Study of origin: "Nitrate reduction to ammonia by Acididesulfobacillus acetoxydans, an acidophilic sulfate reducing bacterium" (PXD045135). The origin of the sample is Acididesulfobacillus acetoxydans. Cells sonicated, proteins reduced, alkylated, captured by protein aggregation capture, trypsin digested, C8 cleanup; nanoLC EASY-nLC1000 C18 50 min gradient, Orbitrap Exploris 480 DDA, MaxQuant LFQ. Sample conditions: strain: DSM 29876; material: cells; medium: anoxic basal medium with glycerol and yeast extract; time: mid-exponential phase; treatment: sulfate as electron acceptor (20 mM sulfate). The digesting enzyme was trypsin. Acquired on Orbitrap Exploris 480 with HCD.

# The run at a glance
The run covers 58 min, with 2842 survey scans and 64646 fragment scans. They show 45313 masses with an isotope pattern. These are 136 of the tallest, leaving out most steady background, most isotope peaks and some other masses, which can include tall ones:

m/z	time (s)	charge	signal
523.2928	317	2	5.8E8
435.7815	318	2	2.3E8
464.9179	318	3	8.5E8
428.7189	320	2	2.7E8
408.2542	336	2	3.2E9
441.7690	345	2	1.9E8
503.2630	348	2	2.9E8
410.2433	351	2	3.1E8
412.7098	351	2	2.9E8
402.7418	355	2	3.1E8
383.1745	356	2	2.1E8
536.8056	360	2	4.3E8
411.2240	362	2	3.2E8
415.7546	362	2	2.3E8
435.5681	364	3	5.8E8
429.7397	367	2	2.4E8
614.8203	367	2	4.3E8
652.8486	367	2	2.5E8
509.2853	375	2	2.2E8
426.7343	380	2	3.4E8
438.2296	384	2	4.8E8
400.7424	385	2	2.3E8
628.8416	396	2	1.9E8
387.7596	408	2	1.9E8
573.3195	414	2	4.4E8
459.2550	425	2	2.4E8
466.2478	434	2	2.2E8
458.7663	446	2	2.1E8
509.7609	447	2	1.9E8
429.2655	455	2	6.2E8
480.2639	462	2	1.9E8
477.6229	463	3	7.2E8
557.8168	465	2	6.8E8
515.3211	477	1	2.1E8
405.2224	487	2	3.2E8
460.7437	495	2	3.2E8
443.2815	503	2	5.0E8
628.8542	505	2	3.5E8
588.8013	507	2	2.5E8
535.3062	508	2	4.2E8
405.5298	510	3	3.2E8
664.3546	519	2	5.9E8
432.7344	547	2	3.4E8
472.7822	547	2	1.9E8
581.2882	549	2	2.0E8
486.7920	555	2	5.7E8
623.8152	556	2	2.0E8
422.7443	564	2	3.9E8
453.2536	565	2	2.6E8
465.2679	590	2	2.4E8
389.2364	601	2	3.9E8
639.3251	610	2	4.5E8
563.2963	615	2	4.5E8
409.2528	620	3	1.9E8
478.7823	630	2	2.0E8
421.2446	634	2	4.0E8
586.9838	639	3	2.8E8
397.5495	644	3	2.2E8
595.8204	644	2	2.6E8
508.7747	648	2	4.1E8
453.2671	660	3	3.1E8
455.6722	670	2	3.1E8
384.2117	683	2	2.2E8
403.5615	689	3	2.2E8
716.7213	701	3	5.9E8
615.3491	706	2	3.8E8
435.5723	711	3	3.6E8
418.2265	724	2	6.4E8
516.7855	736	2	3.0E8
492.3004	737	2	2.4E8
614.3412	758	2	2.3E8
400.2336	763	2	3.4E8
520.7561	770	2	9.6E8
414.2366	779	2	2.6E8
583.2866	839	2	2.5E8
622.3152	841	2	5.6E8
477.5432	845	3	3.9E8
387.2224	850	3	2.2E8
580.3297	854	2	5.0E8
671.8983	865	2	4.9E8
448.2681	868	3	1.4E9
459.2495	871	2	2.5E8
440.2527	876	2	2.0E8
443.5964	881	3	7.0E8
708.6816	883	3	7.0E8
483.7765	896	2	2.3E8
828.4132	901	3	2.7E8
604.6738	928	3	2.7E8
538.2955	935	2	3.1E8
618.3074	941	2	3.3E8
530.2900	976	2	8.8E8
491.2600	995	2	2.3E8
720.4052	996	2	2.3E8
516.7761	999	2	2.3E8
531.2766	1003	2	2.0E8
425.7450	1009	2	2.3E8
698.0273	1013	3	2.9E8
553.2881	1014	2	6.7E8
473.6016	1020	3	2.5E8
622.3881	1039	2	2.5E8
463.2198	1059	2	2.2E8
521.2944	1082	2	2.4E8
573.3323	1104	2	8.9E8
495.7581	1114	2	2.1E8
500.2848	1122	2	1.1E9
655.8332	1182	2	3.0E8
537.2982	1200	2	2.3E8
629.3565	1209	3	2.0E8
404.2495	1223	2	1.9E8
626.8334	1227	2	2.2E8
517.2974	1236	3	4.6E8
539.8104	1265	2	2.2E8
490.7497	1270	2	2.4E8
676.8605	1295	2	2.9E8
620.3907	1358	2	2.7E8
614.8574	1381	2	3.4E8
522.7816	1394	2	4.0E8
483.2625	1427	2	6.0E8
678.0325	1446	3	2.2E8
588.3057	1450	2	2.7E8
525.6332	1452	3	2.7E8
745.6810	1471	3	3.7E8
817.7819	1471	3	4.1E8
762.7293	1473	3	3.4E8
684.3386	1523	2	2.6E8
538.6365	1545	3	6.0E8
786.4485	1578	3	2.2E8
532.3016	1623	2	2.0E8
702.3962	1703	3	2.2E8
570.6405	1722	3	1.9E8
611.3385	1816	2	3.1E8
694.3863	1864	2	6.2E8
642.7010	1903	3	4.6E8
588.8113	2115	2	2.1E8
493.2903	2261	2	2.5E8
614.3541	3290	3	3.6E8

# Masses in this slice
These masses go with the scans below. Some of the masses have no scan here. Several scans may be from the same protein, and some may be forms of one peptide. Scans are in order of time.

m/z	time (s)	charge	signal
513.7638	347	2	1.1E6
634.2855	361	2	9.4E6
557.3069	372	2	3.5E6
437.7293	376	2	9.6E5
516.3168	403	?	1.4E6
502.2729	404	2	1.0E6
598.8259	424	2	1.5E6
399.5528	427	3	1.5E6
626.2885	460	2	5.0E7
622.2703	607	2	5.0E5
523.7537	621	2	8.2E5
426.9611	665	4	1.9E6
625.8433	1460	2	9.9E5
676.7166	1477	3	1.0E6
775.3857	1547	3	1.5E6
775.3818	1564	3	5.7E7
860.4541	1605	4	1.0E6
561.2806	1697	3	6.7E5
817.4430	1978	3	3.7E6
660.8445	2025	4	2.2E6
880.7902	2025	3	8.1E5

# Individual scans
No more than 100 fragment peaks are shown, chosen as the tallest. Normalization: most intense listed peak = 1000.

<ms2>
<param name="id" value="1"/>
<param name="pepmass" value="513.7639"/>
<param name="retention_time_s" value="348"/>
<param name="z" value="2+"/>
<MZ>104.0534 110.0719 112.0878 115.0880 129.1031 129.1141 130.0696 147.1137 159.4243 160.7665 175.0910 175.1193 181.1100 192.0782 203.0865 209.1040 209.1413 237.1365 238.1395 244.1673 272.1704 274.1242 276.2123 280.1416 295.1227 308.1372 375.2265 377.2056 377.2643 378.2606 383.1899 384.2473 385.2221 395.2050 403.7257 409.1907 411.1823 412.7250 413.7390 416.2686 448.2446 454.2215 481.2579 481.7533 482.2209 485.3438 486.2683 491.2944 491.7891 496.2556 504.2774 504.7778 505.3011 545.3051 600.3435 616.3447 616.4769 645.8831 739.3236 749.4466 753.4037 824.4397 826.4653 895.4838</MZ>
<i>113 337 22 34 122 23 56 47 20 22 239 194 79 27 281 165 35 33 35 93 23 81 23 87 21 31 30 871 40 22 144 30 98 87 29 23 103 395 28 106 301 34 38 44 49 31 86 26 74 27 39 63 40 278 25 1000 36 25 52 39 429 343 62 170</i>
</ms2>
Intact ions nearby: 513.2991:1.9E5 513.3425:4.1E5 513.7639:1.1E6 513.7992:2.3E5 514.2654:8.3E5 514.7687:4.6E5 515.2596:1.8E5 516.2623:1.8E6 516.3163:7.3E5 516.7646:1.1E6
Sequences that fit:
1. MAAHAEQIR [very strong, 99%]
Protein: Sporulation stage V, protein R (DEACI_1902, A0A8S0W329)
Identified fragments:
m/z 104.0534: Imm-M
m/z 110.0719: Imm-H
m/z 112.0878: Imm-R-17
m/z 129.1141: Imm-R
m/z 175.0910: a2
m/z 175.1193: y1
m/z 181.1100: internal AH-28
m/z 203.0865: b2
m/z 209.1040: internal AH
m/z 274.1242: b3
m/z 280.1416: internal AAH
m/z 377.2056: y6^2
m/z 383.1899: a4
m/z 403.7257: y7-18^2
m/z 411.1823: b4
m/z 412.7250: y7^2
m/z 416.2686: y3
m/z 448.2446: y8^2
m/z 482.2209: b5
m/z 545.3051: y4
m/z 616.3447: y5
m/z 739.3236: b7
m/z 753.4037: y6
m/z 824.4397: y7
m/z 895.4838: y8

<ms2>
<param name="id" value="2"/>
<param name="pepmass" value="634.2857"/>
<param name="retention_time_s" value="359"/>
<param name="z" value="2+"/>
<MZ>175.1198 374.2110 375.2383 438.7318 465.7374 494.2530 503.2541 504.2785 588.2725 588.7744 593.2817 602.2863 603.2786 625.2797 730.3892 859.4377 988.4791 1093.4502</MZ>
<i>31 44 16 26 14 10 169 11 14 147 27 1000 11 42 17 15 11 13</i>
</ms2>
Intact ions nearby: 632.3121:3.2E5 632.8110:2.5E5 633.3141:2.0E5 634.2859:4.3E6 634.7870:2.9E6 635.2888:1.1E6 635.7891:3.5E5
Sequences that fit:
1. M[Oxidation]DEESRELSR [very strong, 99%]
Protein: Sporulation stage V, protein R (DEACI_1902, A0A8S0W329)
Identified fragments:
m/z 175.1198: y1
m/z 374.2110: y6^2
m/z 375.2383: y3
m/z 438.7318: y7^2
m/z 494.2530: y8-18^2
m/z 503.2541: y8^2
m/z 504.2785: y4
m/z 602.2863: prec-64^2
m/z 625.2797: prec-18^2
m/z 730.3892: y6-17
m/z 859.4377: y7-17
m/z 988.4791: y8-17
m/z 1093.4502: b9

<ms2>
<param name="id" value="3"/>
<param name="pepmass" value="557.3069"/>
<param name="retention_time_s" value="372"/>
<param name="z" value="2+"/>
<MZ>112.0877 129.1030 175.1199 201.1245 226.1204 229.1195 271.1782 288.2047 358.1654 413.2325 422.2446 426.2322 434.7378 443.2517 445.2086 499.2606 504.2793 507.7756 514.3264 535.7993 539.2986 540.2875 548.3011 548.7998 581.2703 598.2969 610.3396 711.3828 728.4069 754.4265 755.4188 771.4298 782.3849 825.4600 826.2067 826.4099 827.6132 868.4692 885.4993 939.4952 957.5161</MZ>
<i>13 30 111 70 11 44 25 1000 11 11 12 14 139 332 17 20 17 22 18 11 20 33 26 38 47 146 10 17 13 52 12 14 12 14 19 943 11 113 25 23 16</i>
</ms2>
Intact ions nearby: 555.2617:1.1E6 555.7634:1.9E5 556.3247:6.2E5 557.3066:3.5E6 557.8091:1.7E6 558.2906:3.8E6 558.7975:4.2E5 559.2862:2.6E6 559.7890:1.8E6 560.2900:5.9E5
Sequences that fit:
1. VEPQRTDLR [very strong, 99%]
Protein: 2-oxoglutarate oxidoreductase (DEACI_2536, A0A8S0XC69)
Identified fragments:
m/z 112.0877: Imm-R-17
m/z 175.1199: y1
m/z 201.1245: a2
m/z 226.1204: internal PQ
m/z 229.1195: b2
m/z 271.1782: y2-17
m/z 288.2047: y2
m/z 434.7378: y7-17^2
m/z 443.2517: y7^2
m/z 499.2606: y8-17^2
m/z 504.2793: y4
m/z 507.7756: y8^2
m/z 548.3011: prec-18^2
m/z 548.7998: prec-17^2
m/z 598.2969: internal PQRTD
m/z 610.3396: b5
m/z 711.3828: b6
m/z 826.4099: b7
m/z 868.4692: y7-17
m/z 885.4993: y7
m/z 939.4952: b8

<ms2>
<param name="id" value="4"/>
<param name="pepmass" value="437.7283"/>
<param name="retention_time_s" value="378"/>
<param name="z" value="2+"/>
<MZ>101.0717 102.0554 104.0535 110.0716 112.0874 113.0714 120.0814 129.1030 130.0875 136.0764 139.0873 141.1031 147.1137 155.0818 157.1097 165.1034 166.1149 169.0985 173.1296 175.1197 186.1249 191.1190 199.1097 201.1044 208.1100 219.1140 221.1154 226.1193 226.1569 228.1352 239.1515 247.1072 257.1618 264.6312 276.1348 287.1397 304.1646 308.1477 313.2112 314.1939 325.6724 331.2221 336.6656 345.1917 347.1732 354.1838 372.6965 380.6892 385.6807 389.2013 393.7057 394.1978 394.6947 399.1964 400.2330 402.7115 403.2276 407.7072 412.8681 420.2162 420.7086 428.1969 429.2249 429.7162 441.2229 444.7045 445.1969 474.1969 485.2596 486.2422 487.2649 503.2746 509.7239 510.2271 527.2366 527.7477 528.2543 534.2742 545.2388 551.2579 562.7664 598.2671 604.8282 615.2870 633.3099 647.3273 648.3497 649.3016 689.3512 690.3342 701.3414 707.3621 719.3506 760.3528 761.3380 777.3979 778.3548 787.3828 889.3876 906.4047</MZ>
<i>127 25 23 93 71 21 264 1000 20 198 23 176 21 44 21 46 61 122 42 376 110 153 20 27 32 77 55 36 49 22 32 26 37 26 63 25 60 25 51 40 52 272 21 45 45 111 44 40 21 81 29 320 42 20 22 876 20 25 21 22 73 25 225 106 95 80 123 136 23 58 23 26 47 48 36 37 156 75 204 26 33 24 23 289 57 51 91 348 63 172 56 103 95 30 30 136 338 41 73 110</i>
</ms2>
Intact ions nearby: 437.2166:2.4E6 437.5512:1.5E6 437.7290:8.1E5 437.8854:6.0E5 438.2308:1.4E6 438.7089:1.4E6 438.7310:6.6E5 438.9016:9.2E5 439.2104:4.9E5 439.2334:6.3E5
Sequences that fit:
1. PKDMVER [strong, 90%]
Protein: Sporulation stage V, protein R (DEACI_1902, A0A8S0W329)
Identified fragments:
m/z 102.0554: Imm-E
m/z 104.0535: Imm-M
m/z 112.0874: Imm-R-17
m/z 157.1097: y1-18
m/z 175.1197: y1
m/z 226.1569: b2
m/z 287.1397: y2-17
m/z 304.1646: y2
m/z 380.6892: y6-17^2
m/z 389.2013: y6^2
m/z 403.2276: y3
m/z 534.2742: y4
m/z 649.3016: y5
m/z 777.3979: y6

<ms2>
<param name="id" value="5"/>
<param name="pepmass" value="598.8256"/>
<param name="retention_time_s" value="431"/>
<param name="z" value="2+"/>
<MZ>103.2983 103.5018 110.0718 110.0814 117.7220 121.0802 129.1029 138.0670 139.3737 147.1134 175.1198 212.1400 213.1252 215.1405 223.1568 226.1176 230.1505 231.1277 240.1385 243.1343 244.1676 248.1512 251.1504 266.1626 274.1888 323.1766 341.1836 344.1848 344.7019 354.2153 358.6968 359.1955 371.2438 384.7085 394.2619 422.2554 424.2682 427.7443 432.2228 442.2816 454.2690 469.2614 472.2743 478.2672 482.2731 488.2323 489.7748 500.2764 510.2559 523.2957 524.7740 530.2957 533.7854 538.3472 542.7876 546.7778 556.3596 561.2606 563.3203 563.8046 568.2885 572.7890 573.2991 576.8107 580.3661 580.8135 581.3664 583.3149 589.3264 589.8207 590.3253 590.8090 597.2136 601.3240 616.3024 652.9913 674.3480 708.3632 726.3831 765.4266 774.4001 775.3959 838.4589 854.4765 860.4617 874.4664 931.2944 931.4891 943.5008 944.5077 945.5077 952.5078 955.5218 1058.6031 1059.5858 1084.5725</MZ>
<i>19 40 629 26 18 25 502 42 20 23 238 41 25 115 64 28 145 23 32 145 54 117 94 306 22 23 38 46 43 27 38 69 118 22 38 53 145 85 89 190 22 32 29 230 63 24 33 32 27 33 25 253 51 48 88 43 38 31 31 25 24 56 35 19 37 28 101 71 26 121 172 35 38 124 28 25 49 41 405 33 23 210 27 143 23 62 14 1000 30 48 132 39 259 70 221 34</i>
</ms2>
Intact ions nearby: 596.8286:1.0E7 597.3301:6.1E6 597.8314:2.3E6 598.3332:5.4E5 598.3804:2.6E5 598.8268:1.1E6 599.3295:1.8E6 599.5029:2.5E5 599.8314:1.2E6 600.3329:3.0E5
Sequences that fit:
1. HKGVTLEGREA [very strong, 99%]
Protein: Fumarate hydratase (DEACI_0125, A0A8S0W653)
Identified fragments:
m/z 110.0718: Imm-H
m/z 248.1512: b2-18
m/z 266.1626: b2
m/z 323.1766: b3
m/z 422.2554: b4
m/z 432.2228: y4
m/z 489.7748: b9^2
m/z 523.2957: b5
m/z 530.2957: y10^2
m/z 561.2606: y5
m/z 589.8207: prec-18^2
m/z 590.3253: prec-18^2 isotope
m/z 674.3480: y6
m/z 765.4266: b7
m/z 775.3959: y7
m/z 874.4664: y8
m/z 931.4891: y9
m/z 1059.5858: y10
Likely also present: LETKEPEPVR [z=2] - y1 175.1198, b2 243.1343, y2 274.1888, b3 344.1848, y3 371.2438, b4 472.2743, b5 601.3240, y6 726.3831, y7 854.4765, y8 955.5218, y9 1084.5725

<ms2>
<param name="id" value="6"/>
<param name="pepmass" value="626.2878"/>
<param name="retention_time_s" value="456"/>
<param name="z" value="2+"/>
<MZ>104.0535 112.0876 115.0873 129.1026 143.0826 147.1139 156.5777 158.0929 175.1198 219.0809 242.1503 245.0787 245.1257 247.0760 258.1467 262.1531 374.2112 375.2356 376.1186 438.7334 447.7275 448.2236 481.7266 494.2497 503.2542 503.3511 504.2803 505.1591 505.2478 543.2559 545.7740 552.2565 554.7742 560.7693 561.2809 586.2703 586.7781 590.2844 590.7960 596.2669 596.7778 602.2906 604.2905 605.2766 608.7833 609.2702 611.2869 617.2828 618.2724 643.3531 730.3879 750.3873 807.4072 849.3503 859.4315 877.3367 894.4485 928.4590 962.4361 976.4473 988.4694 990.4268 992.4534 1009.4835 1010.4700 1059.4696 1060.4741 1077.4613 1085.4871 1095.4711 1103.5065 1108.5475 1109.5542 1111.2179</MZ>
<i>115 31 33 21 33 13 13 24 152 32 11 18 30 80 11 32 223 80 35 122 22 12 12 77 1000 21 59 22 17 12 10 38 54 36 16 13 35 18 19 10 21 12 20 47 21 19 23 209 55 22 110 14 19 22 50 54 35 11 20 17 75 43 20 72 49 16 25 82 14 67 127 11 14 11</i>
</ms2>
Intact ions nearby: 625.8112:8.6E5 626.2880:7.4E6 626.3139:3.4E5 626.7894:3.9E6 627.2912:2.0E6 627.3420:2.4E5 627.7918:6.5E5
Relative to scan 2, the neutral mass is about 16.00 Da lighter. Shared peaks include scan 2's y1, y3, y4, y6^2, y7^2 and y8^2. Moved by the same mass: scan 2's b9 to 1077.4613.
Sequences that fit:
1. MDEESRELSR [very strong, 99%]
Protein: Sporulation stage V, protein R (DEACI_1902, A0A8S0W329)
Identified fragments:
m/z 104.0535: Imm-M
m/z 112.0876: Imm-R-17
m/z 158.0929: y1-17
m/z 175.1198: y1
m/z 219.0809: a2
m/z 245.0787: internal DE
m/z 245.1257: y2-17
m/z 247.0760: b2
m/z 262.1531: y2
m/z 374.2112: y6^2
m/z 375.2356: y3
m/z 376.1186: b3
m/z 438.7334: y7^2
m/z 494.2497: y8-18^2
m/z 503.2542: y8^2
m/z 504.2803: y4
m/z 505.1591: b4
m/z 552.2565: y9-17^2
m/z 560.7693: y9^2
m/z 617.2828: prec-18^2
m/z 643.3531: y5-17
m/z 730.3879: y6-17
m/z 849.3503: a7
m/z 859.4315: y7-17
m/z 877.3367: b7
m/z 962.4361: a8
m/z 988.4694: y8-17
m/z 990.4268: b8
m/z 1077.4613: b9
m/z 1103.5065: y9-17

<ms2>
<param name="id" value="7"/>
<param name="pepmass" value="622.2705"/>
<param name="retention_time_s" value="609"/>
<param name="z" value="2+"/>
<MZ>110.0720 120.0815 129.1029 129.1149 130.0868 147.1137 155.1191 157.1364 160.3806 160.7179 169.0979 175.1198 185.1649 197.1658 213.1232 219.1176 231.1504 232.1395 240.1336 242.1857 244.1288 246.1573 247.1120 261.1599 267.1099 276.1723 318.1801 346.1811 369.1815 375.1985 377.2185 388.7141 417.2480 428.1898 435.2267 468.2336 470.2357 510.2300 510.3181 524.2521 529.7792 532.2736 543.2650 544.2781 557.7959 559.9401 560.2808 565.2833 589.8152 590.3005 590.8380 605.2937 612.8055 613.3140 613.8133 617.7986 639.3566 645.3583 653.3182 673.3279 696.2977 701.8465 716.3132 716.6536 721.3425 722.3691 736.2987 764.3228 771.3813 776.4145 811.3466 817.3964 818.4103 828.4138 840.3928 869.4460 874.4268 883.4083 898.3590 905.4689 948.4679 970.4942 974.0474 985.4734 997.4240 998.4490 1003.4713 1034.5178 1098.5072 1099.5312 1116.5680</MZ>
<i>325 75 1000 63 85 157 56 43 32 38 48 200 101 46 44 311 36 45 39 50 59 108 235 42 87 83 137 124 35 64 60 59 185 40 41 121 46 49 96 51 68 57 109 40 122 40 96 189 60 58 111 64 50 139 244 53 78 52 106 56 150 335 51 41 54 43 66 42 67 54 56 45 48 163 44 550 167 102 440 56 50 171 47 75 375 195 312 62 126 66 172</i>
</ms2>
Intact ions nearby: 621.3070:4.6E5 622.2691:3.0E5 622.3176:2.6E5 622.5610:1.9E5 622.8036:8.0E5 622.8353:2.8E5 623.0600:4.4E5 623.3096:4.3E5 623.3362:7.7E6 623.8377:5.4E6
Sequences that fit:
1. M[Oxidation]VVSDGDYEGR [very strong, 99%]
Protein: Sporulation stage V, protein R (DEACI_1902, A0A8S0W329)
Identified fragments:
m/z 129.1149: Imm-R
m/z 175.1198: y1
m/z 219.1176: a2
m/z 232.1395: y2
m/z 247.1120: b2
m/z 346.1811: b3
m/z 524.2521: y4
m/z 696.2977: y6
m/z 898.3590: y8
m/z 997.4240: y9
Likely also present: VLKDHEPEHPAAEEEHEHVVR [z=4] - y4 510.3181, y5 639.3566, y6 776.4145, y7 905.4689

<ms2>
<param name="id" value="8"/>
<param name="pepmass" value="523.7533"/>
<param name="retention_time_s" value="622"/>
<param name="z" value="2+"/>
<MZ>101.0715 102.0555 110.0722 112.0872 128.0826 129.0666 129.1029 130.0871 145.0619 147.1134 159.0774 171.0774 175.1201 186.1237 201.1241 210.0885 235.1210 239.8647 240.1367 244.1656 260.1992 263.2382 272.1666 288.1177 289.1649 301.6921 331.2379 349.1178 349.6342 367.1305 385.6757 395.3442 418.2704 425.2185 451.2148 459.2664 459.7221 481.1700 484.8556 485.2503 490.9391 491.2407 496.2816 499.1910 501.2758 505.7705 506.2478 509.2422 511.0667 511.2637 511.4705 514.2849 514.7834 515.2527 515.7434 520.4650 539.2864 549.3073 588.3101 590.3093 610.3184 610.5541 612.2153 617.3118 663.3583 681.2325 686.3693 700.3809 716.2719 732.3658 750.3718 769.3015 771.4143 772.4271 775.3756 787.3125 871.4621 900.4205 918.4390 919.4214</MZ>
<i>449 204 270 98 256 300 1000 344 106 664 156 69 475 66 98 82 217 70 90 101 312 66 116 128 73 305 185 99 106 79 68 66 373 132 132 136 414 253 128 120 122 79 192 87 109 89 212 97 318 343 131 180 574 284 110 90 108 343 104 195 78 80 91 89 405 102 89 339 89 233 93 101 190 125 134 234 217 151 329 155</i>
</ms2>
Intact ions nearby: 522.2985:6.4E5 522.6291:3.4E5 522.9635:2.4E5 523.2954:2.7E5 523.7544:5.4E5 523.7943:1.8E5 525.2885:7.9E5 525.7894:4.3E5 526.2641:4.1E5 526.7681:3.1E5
Sequences that fit:
1. GAGS[Dehydrated]ENMSALK [weak, 60%]
2. GAGSE[Dehydrated]NMSALK [very weak, 25%]
Protein: Fumarate hydratase (DEACI_0125, A0A8S0W653)
Identified fragments (top candidate):
m/z 101.0715: a2
m/z 102.0555: Imm-E
m/z 129.0666: b2
m/z 129.1029: y1-18
m/z 130.0871: y1-17
m/z 147.1134: y1
m/z 260.1992: y2
m/z 331.2379: y3
m/z 418.2704: y4
m/z 451.2148: y9-17^2
m/z 459.7221: y9^2
m/z 481.1700: b6-17
m/z 549.3073: y5
m/z 612.2153: b7-17
m/z 663.3583: y6
m/z 716.2719: b8
m/z 769.3015: b9-18
m/z 775.3756: y7-17
m/z 787.3125: b9
m/z 900.4205: y9-18
m/z 918.4390: y9

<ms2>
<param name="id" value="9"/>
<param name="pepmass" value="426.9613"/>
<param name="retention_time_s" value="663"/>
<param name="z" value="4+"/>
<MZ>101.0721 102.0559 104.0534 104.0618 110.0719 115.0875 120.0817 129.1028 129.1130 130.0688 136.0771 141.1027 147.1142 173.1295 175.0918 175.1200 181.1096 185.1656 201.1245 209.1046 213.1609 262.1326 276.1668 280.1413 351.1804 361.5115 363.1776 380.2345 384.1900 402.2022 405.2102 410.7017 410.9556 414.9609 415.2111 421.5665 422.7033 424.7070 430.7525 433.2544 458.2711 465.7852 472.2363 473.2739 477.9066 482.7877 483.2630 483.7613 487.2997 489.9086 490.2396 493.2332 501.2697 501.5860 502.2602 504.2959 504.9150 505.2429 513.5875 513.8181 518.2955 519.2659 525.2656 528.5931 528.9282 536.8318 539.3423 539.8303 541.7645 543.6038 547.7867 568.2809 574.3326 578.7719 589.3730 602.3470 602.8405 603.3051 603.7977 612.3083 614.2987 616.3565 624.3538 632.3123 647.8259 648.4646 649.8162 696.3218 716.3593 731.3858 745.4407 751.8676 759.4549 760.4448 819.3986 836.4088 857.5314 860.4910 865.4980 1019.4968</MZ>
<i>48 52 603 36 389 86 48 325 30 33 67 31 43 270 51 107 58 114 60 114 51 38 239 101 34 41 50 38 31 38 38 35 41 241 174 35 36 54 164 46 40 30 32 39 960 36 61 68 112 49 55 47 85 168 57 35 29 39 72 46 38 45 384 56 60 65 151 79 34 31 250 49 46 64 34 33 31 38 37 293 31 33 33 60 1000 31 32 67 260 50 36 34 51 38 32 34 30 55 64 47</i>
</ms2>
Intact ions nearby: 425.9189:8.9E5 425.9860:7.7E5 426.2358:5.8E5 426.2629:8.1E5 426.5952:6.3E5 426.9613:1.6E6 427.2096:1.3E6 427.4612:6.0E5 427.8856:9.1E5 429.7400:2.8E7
Sequences that fit:
1. MAAHAEQIREYETR [very strong, 99%]
Protein: Sporulation stage V, protein R (DEACI_1902, A0A8S0W329)
Identified fragments:
m/z 101.0721: Imm-Q
m/z 102.0559: Imm-E
m/z 104.0534: Imm-M
m/z 110.0719: Imm-H
m/z 129.1130: Imm-R
m/z 136.0771: Imm-Y
m/z 175.0918: a2
m/z 175.1200: y1
m/z 181.1096: internal AH-28
m/z 209.1046: internal AH
m/z 276.1668: y2
m/z 280.1413: internal AAH
m/z 351.1804: internal AAHA
m/z 405.2102: y3
m/z 422.7033: prec-17^4
m/z 477.9066: y11^3
m/z 483.7613: y7^2
m/z 501.5860: y12^3
m/z 525.2656: y13^3
m/z 547.7867: y8^2
m/z 568.2809: y4
m/z 603.3051: y9-18^2
m/z 603.7977: y9-17^2
m/z 612.3083: y9^2
m/z 647.8259: y10^2
m/z 716.3593: y11^2
Likely also present: KGDTVMVITGKDVGRK [z=4] - y1 147.1142, b4 402.2022, b5 501.2697, y5 574.3326, b6 632.3123, y7 759.4549

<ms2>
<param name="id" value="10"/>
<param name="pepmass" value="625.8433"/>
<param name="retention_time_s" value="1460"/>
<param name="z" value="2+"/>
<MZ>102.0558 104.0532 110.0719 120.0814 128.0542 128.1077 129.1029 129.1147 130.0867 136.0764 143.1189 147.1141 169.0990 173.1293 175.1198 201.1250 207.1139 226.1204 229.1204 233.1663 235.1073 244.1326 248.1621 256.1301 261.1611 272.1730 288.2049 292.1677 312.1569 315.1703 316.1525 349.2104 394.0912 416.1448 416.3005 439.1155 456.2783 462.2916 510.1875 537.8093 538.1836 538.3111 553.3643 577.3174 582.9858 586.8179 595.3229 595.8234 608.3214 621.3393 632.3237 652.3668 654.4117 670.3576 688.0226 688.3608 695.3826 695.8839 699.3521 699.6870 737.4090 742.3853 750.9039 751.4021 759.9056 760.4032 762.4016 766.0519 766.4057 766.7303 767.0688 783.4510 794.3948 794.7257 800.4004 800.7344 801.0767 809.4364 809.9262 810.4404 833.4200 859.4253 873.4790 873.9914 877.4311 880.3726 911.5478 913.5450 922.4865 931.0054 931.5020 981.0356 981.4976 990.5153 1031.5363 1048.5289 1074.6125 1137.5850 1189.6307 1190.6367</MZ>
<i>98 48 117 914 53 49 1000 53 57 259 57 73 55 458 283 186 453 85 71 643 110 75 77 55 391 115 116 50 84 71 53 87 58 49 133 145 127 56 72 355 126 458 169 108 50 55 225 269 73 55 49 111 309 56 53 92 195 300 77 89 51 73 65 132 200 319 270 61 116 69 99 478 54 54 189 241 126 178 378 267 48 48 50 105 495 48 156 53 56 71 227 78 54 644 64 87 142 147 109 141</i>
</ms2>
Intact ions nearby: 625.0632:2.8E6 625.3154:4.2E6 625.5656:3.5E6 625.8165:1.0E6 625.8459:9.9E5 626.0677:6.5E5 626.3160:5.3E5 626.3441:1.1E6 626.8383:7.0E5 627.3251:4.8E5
Sequences that fit:
1. IFLDGQDITTK [strong, 90%]
Protein: ABC transporter (DEACI_2398, A0A8S0X5K1)
Identified fragments:
m/z 120.0814: Imm-F
m/z 129.1029: y1-18
m/z 130.0867: y1-17
m/z 147.1141: y1
m/z 233.1663: a2
m/z 248.1621: y2
m/z 261.1611: b2
m/z 349.2104: y3
m/z 416.1448: internal DGQD
m/z 462.2916: y4
m/z 577.3174: y5
m/z 688.3608: y6-17
m/z 762.4016: y7
m/z 859.4253: y8-18
m/z 877.4311: y8
m/z 990.5153: y9
m/z 1137.5850: y10

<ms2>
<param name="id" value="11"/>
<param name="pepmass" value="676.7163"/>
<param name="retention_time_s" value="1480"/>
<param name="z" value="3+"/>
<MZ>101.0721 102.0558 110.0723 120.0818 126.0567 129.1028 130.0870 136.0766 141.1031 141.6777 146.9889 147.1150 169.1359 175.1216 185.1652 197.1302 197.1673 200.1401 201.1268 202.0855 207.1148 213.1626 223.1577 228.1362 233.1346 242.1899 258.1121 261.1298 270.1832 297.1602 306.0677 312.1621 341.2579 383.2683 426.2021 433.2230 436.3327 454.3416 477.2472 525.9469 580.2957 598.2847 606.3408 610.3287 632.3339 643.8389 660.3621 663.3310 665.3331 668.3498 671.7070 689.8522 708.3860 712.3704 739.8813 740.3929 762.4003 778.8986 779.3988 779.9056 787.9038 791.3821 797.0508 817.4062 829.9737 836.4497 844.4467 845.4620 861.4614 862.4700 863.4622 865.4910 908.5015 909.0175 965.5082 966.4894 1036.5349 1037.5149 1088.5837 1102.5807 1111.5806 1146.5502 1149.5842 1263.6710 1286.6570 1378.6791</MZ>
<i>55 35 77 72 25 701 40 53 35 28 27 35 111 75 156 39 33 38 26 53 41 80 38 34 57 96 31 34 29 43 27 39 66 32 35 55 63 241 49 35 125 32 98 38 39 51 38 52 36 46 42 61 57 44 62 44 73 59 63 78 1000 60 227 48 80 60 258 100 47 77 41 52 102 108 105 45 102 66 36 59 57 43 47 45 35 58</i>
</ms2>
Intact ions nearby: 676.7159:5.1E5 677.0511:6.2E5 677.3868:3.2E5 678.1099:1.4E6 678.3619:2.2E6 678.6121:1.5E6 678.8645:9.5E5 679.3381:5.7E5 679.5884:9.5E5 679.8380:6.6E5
Sequences that fit:
1. VLKLPVDNLAQEKFGNSR [very strong, 98%]
Protein: 2-oxoglutarate oxidoreductase (DEACI_2536, A0A8S0XC69)
Identified fragments:
m/z 101.0721: Imm-Q
m/z 102.0558: Imm-E
m/z 120.0818: Imm-F
m/z 175.1216: y1
m/z 185.1652: a2
m/z 213.1626: b2
m/z 341.2579: b3
m/z 426.2021: internal PVDN
m/z 433.2230: y4
m/z 436.3327: b4-18
m/z 454.3416: b4
m/z 580.2957: y5
m/z 610.3287: internal PVDNLA
m/z 632.3339: y11^2
m/z 689.8522: y12^2
m/z 708.3860: y6
m/z 778.8986: y14-18^2
m/z 779.3988: y14-17^2
m/z 779.9056: y14-17^2 isotope
m/z 787.9038: y14^2
m/z 844.4467: y15^2
m/z 908.5015: y16^2
m/z 965.5082: y8
m/z 1036.5349: y9
m/z 1149.5842: y10
m/z 1263.6710: y11
m/z 1378.6791: y12

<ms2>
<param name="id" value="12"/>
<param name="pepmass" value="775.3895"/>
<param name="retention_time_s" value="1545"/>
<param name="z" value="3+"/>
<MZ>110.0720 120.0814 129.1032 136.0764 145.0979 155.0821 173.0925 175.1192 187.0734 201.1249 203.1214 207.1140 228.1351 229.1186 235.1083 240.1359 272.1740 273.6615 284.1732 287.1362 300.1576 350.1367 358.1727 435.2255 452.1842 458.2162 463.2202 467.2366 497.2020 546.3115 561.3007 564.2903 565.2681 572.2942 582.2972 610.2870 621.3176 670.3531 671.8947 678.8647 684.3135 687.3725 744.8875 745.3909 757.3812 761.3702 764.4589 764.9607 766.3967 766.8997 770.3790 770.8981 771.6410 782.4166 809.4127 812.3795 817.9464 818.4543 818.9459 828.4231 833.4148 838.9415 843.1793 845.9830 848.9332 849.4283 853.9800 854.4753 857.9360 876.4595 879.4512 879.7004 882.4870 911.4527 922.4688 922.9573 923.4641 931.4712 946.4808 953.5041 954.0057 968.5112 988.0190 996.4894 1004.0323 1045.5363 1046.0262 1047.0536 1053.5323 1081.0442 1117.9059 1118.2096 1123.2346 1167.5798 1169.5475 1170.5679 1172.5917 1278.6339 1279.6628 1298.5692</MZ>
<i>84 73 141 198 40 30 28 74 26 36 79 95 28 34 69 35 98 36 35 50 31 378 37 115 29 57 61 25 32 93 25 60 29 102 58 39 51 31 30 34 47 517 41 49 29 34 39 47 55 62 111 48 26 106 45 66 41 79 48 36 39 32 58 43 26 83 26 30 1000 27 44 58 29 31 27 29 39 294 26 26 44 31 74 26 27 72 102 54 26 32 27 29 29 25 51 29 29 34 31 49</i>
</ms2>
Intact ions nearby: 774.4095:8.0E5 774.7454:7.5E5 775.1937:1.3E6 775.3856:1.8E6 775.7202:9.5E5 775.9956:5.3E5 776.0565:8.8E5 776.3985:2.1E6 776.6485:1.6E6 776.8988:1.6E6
Sequences that fit:
1. YADLFPEDPMKEVKDAGSRR [very strong, 99%]
Protein: Sporulation stage V, protein R (DEACI_1902, A0A8S0W329)
Identified fragments:
m/z 120.0814: Imm-F
m/z 136.0764: Imm-Y
m/z 175.1192: y1
m/z 187.0734: internal AD
m/z 201.1249: internal DL-28
m/z 207.1140: a2
m/z 229.1186: internal DL
m/z 235.1083: b2
m/z 273.6615: y5^2
m/z 300.1576: internal ADL
m/z 350.1367: b3
m/z 435.2255: a4
m/z 463.2202: b4
m/z 546.3115: y5
m/z 582.2972: a5
m/z 610.2870: b5
m/z 678.8647: y12-17^2
m/z 687.3725: y12^2
m/z 744.8875: y13^2
m/z 745.3909: y13^2 isotope
m/z 809.4127: y14^2
m/z 848.9332: y15-18^2
m/z 849.4283: y15-17^2
m/z 857.9360: y15^2
m/z 922.4688: y16-18^2
m/z 922.9573: y16-17^2
m/z 923.4641: y16-17^2 isotope
m/z 931.4712: y16^2
m/z 988.0190: y17^2
m/z 1045.5363: y18^2
m/z 1081.0442: y19^2

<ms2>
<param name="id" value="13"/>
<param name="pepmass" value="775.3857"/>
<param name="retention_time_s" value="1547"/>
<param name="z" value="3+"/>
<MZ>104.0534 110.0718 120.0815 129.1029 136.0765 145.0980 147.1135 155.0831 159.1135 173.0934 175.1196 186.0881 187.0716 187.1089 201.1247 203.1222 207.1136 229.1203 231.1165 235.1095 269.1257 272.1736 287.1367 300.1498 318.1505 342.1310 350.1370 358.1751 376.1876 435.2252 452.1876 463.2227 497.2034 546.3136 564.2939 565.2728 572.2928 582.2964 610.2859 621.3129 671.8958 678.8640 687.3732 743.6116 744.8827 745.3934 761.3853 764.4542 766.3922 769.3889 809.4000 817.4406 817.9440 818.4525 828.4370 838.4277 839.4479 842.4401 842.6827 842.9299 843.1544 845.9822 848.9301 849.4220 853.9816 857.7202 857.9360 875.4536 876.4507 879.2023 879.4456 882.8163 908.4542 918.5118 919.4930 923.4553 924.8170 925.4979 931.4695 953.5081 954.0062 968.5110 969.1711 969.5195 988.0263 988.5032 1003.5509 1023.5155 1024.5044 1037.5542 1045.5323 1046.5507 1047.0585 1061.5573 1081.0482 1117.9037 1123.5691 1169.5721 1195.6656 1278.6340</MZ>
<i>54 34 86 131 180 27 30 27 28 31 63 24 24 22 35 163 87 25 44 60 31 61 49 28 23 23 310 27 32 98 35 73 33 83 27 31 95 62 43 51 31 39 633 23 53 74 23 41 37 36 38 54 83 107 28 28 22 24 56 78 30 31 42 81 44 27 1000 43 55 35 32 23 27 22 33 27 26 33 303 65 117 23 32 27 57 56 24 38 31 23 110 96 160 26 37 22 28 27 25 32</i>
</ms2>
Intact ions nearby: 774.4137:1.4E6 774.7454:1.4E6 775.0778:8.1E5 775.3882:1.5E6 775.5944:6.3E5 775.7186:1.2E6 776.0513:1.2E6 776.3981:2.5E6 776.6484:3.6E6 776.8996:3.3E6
Same precursor as scan 12 and at about the same time. Recurring here: scan 12's y12^2, y13^2, y14^2, y15^2, y16^2, y17^2, y18^2 and y19^2.
Sequences that fit:
1. YADLFPEDPMKEVKDAGSRR [very strong, 99%]
Protein: Sporulation stage V, protein R (DEACI_1902, A0A8S0W329)
Identified fragments:
m/z 104.0534: Imm-M
m/z 120.0815: Imm-F
m/z 136.0765: Imm-Y
m/z 175.1196: y1
m/z 187.0716: internal AD
m/z 201.1247: internal DL-28
m/z 207.1136: a2
m/z 229.1203: internal DL
m/z 235.1095: b2
m/z 342.1310: internal PED
m/z 350.1370: b3
m/z 376.1876: internal DLF
m/z 435.2252: a4
m/z 463.2227: b4
m/z 546.3136: y5
m/z 582.2964: a5
m/z 610.2859: b5
m/z 678.8640: y12-17^2
m/z 687.3732: y12^2
m/z 744.8827: y13^2
m/z 769.3889: prec-18^3
m/z 809.4000: y14^2
m/z 848.9301: y15-18^2
m/z 849.4220: y15-17^2
m/z 857.9360: y15^2
m/z 931.4695: y16^2
m/z 988.0263: y17^2
m/z 1045.5323: y18^2
m/z 1081.0482: y19^2

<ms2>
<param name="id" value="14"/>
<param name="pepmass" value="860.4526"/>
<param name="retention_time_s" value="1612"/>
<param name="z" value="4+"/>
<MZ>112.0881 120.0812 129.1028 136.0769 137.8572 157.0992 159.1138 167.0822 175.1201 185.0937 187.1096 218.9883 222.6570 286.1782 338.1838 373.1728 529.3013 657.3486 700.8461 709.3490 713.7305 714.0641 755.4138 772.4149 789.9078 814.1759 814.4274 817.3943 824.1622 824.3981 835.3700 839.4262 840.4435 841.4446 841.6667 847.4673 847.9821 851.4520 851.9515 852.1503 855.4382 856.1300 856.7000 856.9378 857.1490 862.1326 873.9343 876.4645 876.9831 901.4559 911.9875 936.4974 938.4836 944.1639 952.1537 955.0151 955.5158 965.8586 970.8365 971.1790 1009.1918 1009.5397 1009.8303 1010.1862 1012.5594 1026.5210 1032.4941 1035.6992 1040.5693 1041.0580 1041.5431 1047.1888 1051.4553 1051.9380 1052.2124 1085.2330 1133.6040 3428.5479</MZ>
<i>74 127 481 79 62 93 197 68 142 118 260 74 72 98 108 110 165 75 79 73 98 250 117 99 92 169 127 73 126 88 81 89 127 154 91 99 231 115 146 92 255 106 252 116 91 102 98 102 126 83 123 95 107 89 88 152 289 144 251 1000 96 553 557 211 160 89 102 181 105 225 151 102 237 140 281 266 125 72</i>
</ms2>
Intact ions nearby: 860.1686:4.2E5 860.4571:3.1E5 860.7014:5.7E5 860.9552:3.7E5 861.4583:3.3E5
Sequences that fit:
1. SVVKDPFDRVNTGDNTPAVIHYNIVAGDRIR [strong, 90%]
Protein: Fumarate hydratase (DEACI_0125, A0A8S0W653)
Identified fragments:
m/z 112.0881: Imm-R-17
m/z 120.0812: Imm-F
m/z 136.0769: Imm-Y
m/z 159.1138: a2
m/z 175.1201: y1
m/z 187.1096: b2
m/z 222.6570: y3^2
m/z 286.1782: b3
m/z 529.3013: b5
m/z 657.3486: y11^2
m/z 755.4138: b7-18
m/z 847.4673: y15^2
m/z 938.4836: y25^3
m/z 955.0151: y17^2
m/z 955.5158: y17^2 isotope
m/z 970.8365: y26^3
m/z 1009.1918: y27^3
m/z 1012.5594: y18^2
m/z 1026.5210: b9-18
m/z 1041.0580: y19^2

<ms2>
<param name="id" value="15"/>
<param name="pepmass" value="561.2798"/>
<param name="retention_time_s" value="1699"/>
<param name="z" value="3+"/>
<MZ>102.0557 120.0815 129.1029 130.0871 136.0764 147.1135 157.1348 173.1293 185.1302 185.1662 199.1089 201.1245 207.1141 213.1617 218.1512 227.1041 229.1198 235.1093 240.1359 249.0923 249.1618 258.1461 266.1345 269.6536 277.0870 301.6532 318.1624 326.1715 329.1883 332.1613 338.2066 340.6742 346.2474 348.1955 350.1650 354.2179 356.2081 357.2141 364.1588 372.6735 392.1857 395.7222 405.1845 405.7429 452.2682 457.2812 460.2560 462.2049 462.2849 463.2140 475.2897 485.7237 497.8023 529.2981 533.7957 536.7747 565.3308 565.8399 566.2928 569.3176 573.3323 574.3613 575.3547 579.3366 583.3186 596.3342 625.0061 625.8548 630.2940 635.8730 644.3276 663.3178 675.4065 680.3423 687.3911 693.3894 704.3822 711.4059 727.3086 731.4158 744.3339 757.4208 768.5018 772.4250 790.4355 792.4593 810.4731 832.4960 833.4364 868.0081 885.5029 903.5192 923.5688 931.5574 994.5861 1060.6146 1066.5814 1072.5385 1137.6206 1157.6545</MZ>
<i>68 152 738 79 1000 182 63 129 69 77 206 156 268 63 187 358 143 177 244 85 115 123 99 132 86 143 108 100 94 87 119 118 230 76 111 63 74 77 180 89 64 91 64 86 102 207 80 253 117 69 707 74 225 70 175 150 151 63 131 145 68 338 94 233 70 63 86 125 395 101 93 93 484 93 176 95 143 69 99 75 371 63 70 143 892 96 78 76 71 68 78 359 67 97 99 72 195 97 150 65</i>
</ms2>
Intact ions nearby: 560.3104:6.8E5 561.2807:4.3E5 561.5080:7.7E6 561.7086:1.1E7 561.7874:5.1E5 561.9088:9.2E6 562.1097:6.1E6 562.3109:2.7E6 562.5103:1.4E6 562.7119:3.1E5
Sequences that fit:
1. YADLFPEDPMKEVK [strong, 90%]
Protein: Sporulation stage V, protein R (DEACI_1902, A0A8S0W329)
Identified fragments:
m/z 102.0557: Imm-E
m/z 120.0815: Imm-F
m/z 129.1029: y1-18
m/z 130.0871: y1-17
m/z 136.0764: Imm-Y
m/z 147.1135: y1
m/z 207.1141: a2
m/z 235.1093: b2
m/z 357.2141: y3-18
m/z 536.7747: y9^2
m/z 731.4158: y6
m/z 1072.5385: y9

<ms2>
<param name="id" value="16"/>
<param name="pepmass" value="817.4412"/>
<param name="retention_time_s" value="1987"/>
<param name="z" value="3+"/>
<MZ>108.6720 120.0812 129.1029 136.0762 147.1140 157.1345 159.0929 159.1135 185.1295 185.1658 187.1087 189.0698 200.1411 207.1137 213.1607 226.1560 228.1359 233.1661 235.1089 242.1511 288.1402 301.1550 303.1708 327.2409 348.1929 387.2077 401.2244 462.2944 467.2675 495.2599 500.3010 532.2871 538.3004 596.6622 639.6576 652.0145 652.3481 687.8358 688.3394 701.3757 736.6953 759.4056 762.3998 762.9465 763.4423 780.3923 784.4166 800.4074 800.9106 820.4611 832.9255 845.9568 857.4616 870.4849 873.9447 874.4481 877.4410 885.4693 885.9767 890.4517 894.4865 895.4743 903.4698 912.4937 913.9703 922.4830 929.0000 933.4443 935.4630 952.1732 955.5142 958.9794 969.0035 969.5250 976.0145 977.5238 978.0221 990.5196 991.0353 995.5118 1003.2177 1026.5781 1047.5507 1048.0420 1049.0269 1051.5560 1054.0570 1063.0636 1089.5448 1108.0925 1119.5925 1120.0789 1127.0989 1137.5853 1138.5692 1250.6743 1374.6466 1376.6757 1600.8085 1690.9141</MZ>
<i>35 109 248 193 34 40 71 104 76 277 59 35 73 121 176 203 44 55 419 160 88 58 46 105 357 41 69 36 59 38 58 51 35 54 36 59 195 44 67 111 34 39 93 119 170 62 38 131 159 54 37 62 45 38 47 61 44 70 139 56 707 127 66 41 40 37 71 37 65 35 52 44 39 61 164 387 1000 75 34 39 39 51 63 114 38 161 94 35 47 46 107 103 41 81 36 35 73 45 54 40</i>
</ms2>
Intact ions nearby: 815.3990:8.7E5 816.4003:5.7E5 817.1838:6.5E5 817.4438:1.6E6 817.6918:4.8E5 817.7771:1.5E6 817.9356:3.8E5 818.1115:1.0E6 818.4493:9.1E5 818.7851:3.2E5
Against scan 10, this peptide measures about 1199.63 Da heavier. The peaks in common include scan 10's y1, y4, y7, y8, y9 and y10.
Sequences that fit:
1. VIMGVYPPSAGKIFLDGQDITTK [very strong, 99%]
Protein: ABC transporter (DEACI_2398, A0A8S0X5K1)
Identified fragments:
m/z 120.0812: Imm-F
m/z 129.1029: y1-18
m/z 136.0762: Imm-Y
m/z 147.1140: y1
m/z 185.1658: a2
m/z 213.1607: b2
m/z 288.1402: internal MGV
m/z 401.2244: b4
m/z 462.2944: y4
m/z 500.3010: b5
m/z 538.3004: internal PPSAGK
m/z 762.3998: y7
m/z 784.4166: y22^3
m/z 845.9568: y16^2
m/z 857.4616: b8
m/z 877.4410: y8
m/z 885.4693: y17-18^2
m/z 885.9767: y17-17^2
m/z 894.4865: y17^2
m/z 929.0000: b18-17^2
m/z 976.0145: y18^2
m/z 990.5196: y9
m/z 1051.5560: b20^2
m/z 1054.0570: y20^2
m/z 1119.5925: y21^2
m/z 1137.5853: y10
m/z 1250.6743: y11
m/z 1690.9141: y16

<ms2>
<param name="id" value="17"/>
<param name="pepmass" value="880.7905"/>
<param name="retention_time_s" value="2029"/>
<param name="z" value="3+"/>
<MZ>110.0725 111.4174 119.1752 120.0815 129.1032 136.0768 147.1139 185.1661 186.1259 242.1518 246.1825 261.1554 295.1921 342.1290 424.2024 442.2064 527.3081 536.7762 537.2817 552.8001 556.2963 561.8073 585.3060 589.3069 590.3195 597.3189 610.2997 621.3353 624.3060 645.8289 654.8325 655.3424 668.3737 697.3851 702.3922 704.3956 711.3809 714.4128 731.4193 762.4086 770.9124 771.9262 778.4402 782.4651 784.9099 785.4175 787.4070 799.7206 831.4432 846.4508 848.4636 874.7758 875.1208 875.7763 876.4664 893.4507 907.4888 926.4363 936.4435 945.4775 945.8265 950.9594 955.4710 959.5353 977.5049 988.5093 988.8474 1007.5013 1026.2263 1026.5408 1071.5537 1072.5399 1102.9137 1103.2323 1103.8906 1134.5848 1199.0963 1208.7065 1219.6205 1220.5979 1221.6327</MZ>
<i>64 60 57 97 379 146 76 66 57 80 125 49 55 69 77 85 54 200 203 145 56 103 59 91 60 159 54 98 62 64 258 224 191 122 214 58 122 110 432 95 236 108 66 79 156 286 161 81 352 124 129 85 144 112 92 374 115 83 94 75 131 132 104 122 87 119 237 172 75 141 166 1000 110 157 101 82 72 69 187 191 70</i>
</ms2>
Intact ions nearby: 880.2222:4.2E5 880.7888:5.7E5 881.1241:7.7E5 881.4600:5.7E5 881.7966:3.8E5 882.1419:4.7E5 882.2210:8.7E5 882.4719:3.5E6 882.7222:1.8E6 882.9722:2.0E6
Compared with scan 15, this peptide measures about 958.53 Da heavier. The peaks in common include that scan's y1, y6, y9 and y9^2.
Sequences that fit:
1. TRSPFLEKYADLFPEDPMKEVK [very strong, 99%]
Protein: Sporulation stage V, protein R (DEACI_1902, A0A8S0W329)
Identified fragments:
m/z 120.0815: Imm-F
m/z 129.1032: y1-18
m/z 136.0768: Imm-Y
m/z 147.1139: y1
m/z 246.1825: y2
m/z 342.1290: internal PED
m/z 536.7762: y9^2
m/z 537.2817: y9^2 isotope
m/z 552.8001: b9-18^2
m/z 561.8073: b9^2
m/z 585.3060: internal PMKEV
m/z 589.3069: b5
m/z 597.3189: b10^2
m/z 610.2997: y10^2
m/z 645.8289: b11-18^2
m/z 654.8325: b11^2
m/z 702.3922: b6
m/z 711.3809: b12^2
m/z 731.4193: y6
m/z 784.9099: b13^2
m/z 785.4175: b13^2 isotope
m/z 831.4432: b7
m/z 846.4508: y7
m/z 874.7758: prec-18^3
m/z 875.1208: prec-17^3
m/z 955.4710: b16^2
m/z 959.5353: b8
m/z 1026.5408: y17^2
m/z 1072.5399: y9
m/z 1219.6205: y10

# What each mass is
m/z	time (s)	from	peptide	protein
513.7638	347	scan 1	MAAHAEQIR	Sporulation stage V, protein R (A0A8S0W329)
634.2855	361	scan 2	M[Oxidation]DEESRELSR	Sporulation stage V, protein R (A0A8S0W329)
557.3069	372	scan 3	VEPQRTDLR	2-oxoglutarate oxidoreductase (A0A8S0XC69)
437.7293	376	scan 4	PKDMVER	Sporulation stage V, protein R (A0A8S0W329)
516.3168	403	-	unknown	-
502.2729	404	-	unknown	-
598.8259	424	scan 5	HKGVTLEGREA	Fumarate hydratase (A0A8S0W653)
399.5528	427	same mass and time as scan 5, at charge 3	HKGVTLEGREA	Fumarate hydratase (A0A8S0W653)
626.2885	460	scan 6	MDEESRELSR	Sporulation stage V, protein R (A0A8S0W329)
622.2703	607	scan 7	M[Oxidation]VVSDGDYEGR	Sporulation stage V, protein R (A0A8S0W329)
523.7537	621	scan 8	GAGS[Dehydrated]ENMSALK (site uncertain)	Fumarate hydratase (A0A8S0W653)
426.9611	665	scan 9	MAAHAEQIREYETR	Sporulation stage V, protein R (A0A8S0W329)
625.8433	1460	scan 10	IFLDGQDITTK	ABC transporter (A0A8S0X5K1)
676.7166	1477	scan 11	VLKLPVDNLAQEKFGNSR	2-oxoglutarate oxidoreductase (A0A8S0XC69)
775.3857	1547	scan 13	YADLFPEDPMKEVKDAGSRR	Sporulation stage V, protein R (A0A8S0W329)
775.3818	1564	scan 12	YADLFPEDPMKEVKDAGSRR	Sporulation stage V, protein R (A0A8S0W329)
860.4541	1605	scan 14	SVVKDPFDRVNTGDNTPAVIHYNIVAGDRIR	Fumarate hydratase (A0A8S0W653)
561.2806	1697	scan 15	YADLFPEDPMKEVK	Sporulation stage V, protein R (A0A8S0W329)
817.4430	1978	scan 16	VIMGVYPPSAGKIFLDGQDITTK	ABC transporter (A0A8S0X5K1)
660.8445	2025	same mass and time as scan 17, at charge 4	TRSPFLEKYADLFPEDPMKEVK	Sporulation stage V, protein R (A0A8S0W329)
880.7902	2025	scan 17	TRSPFLEKYADLFPEDPMKEVK	Sporulation stage V, protein R (A0A8S0W329)

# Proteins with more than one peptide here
- Scans 1, 2, 4, 6, 7, 9, 12, 13, 15 and 17: 8 peptides of Sporulation stage V, protein R (DEACI_1902, A0A8S0W329). These scans cover residues 1-10, 121-141, 183-210 and 379-389 of its 456 residues.
- Scans 3 and 11: 2 peptides of 2-oxoglutarate oxidoreductase (DEACI_2536, A0A8S0XC69). These scans cover residues 100-126 of its 180 residues.
- Scans 5, 8 and 14: 3 peptides of Fumarate hydratase (DEACI_0125, A0A8S0W653). These scans cover residues 109-139, 146-156 and 275-285 of its 285 residues.
- Scans 10 and 16: 2 peptides of ABC transporter (DEACI_2398, A0A8S0X5K1). These scans cover residues 49-71 of its 249 residues.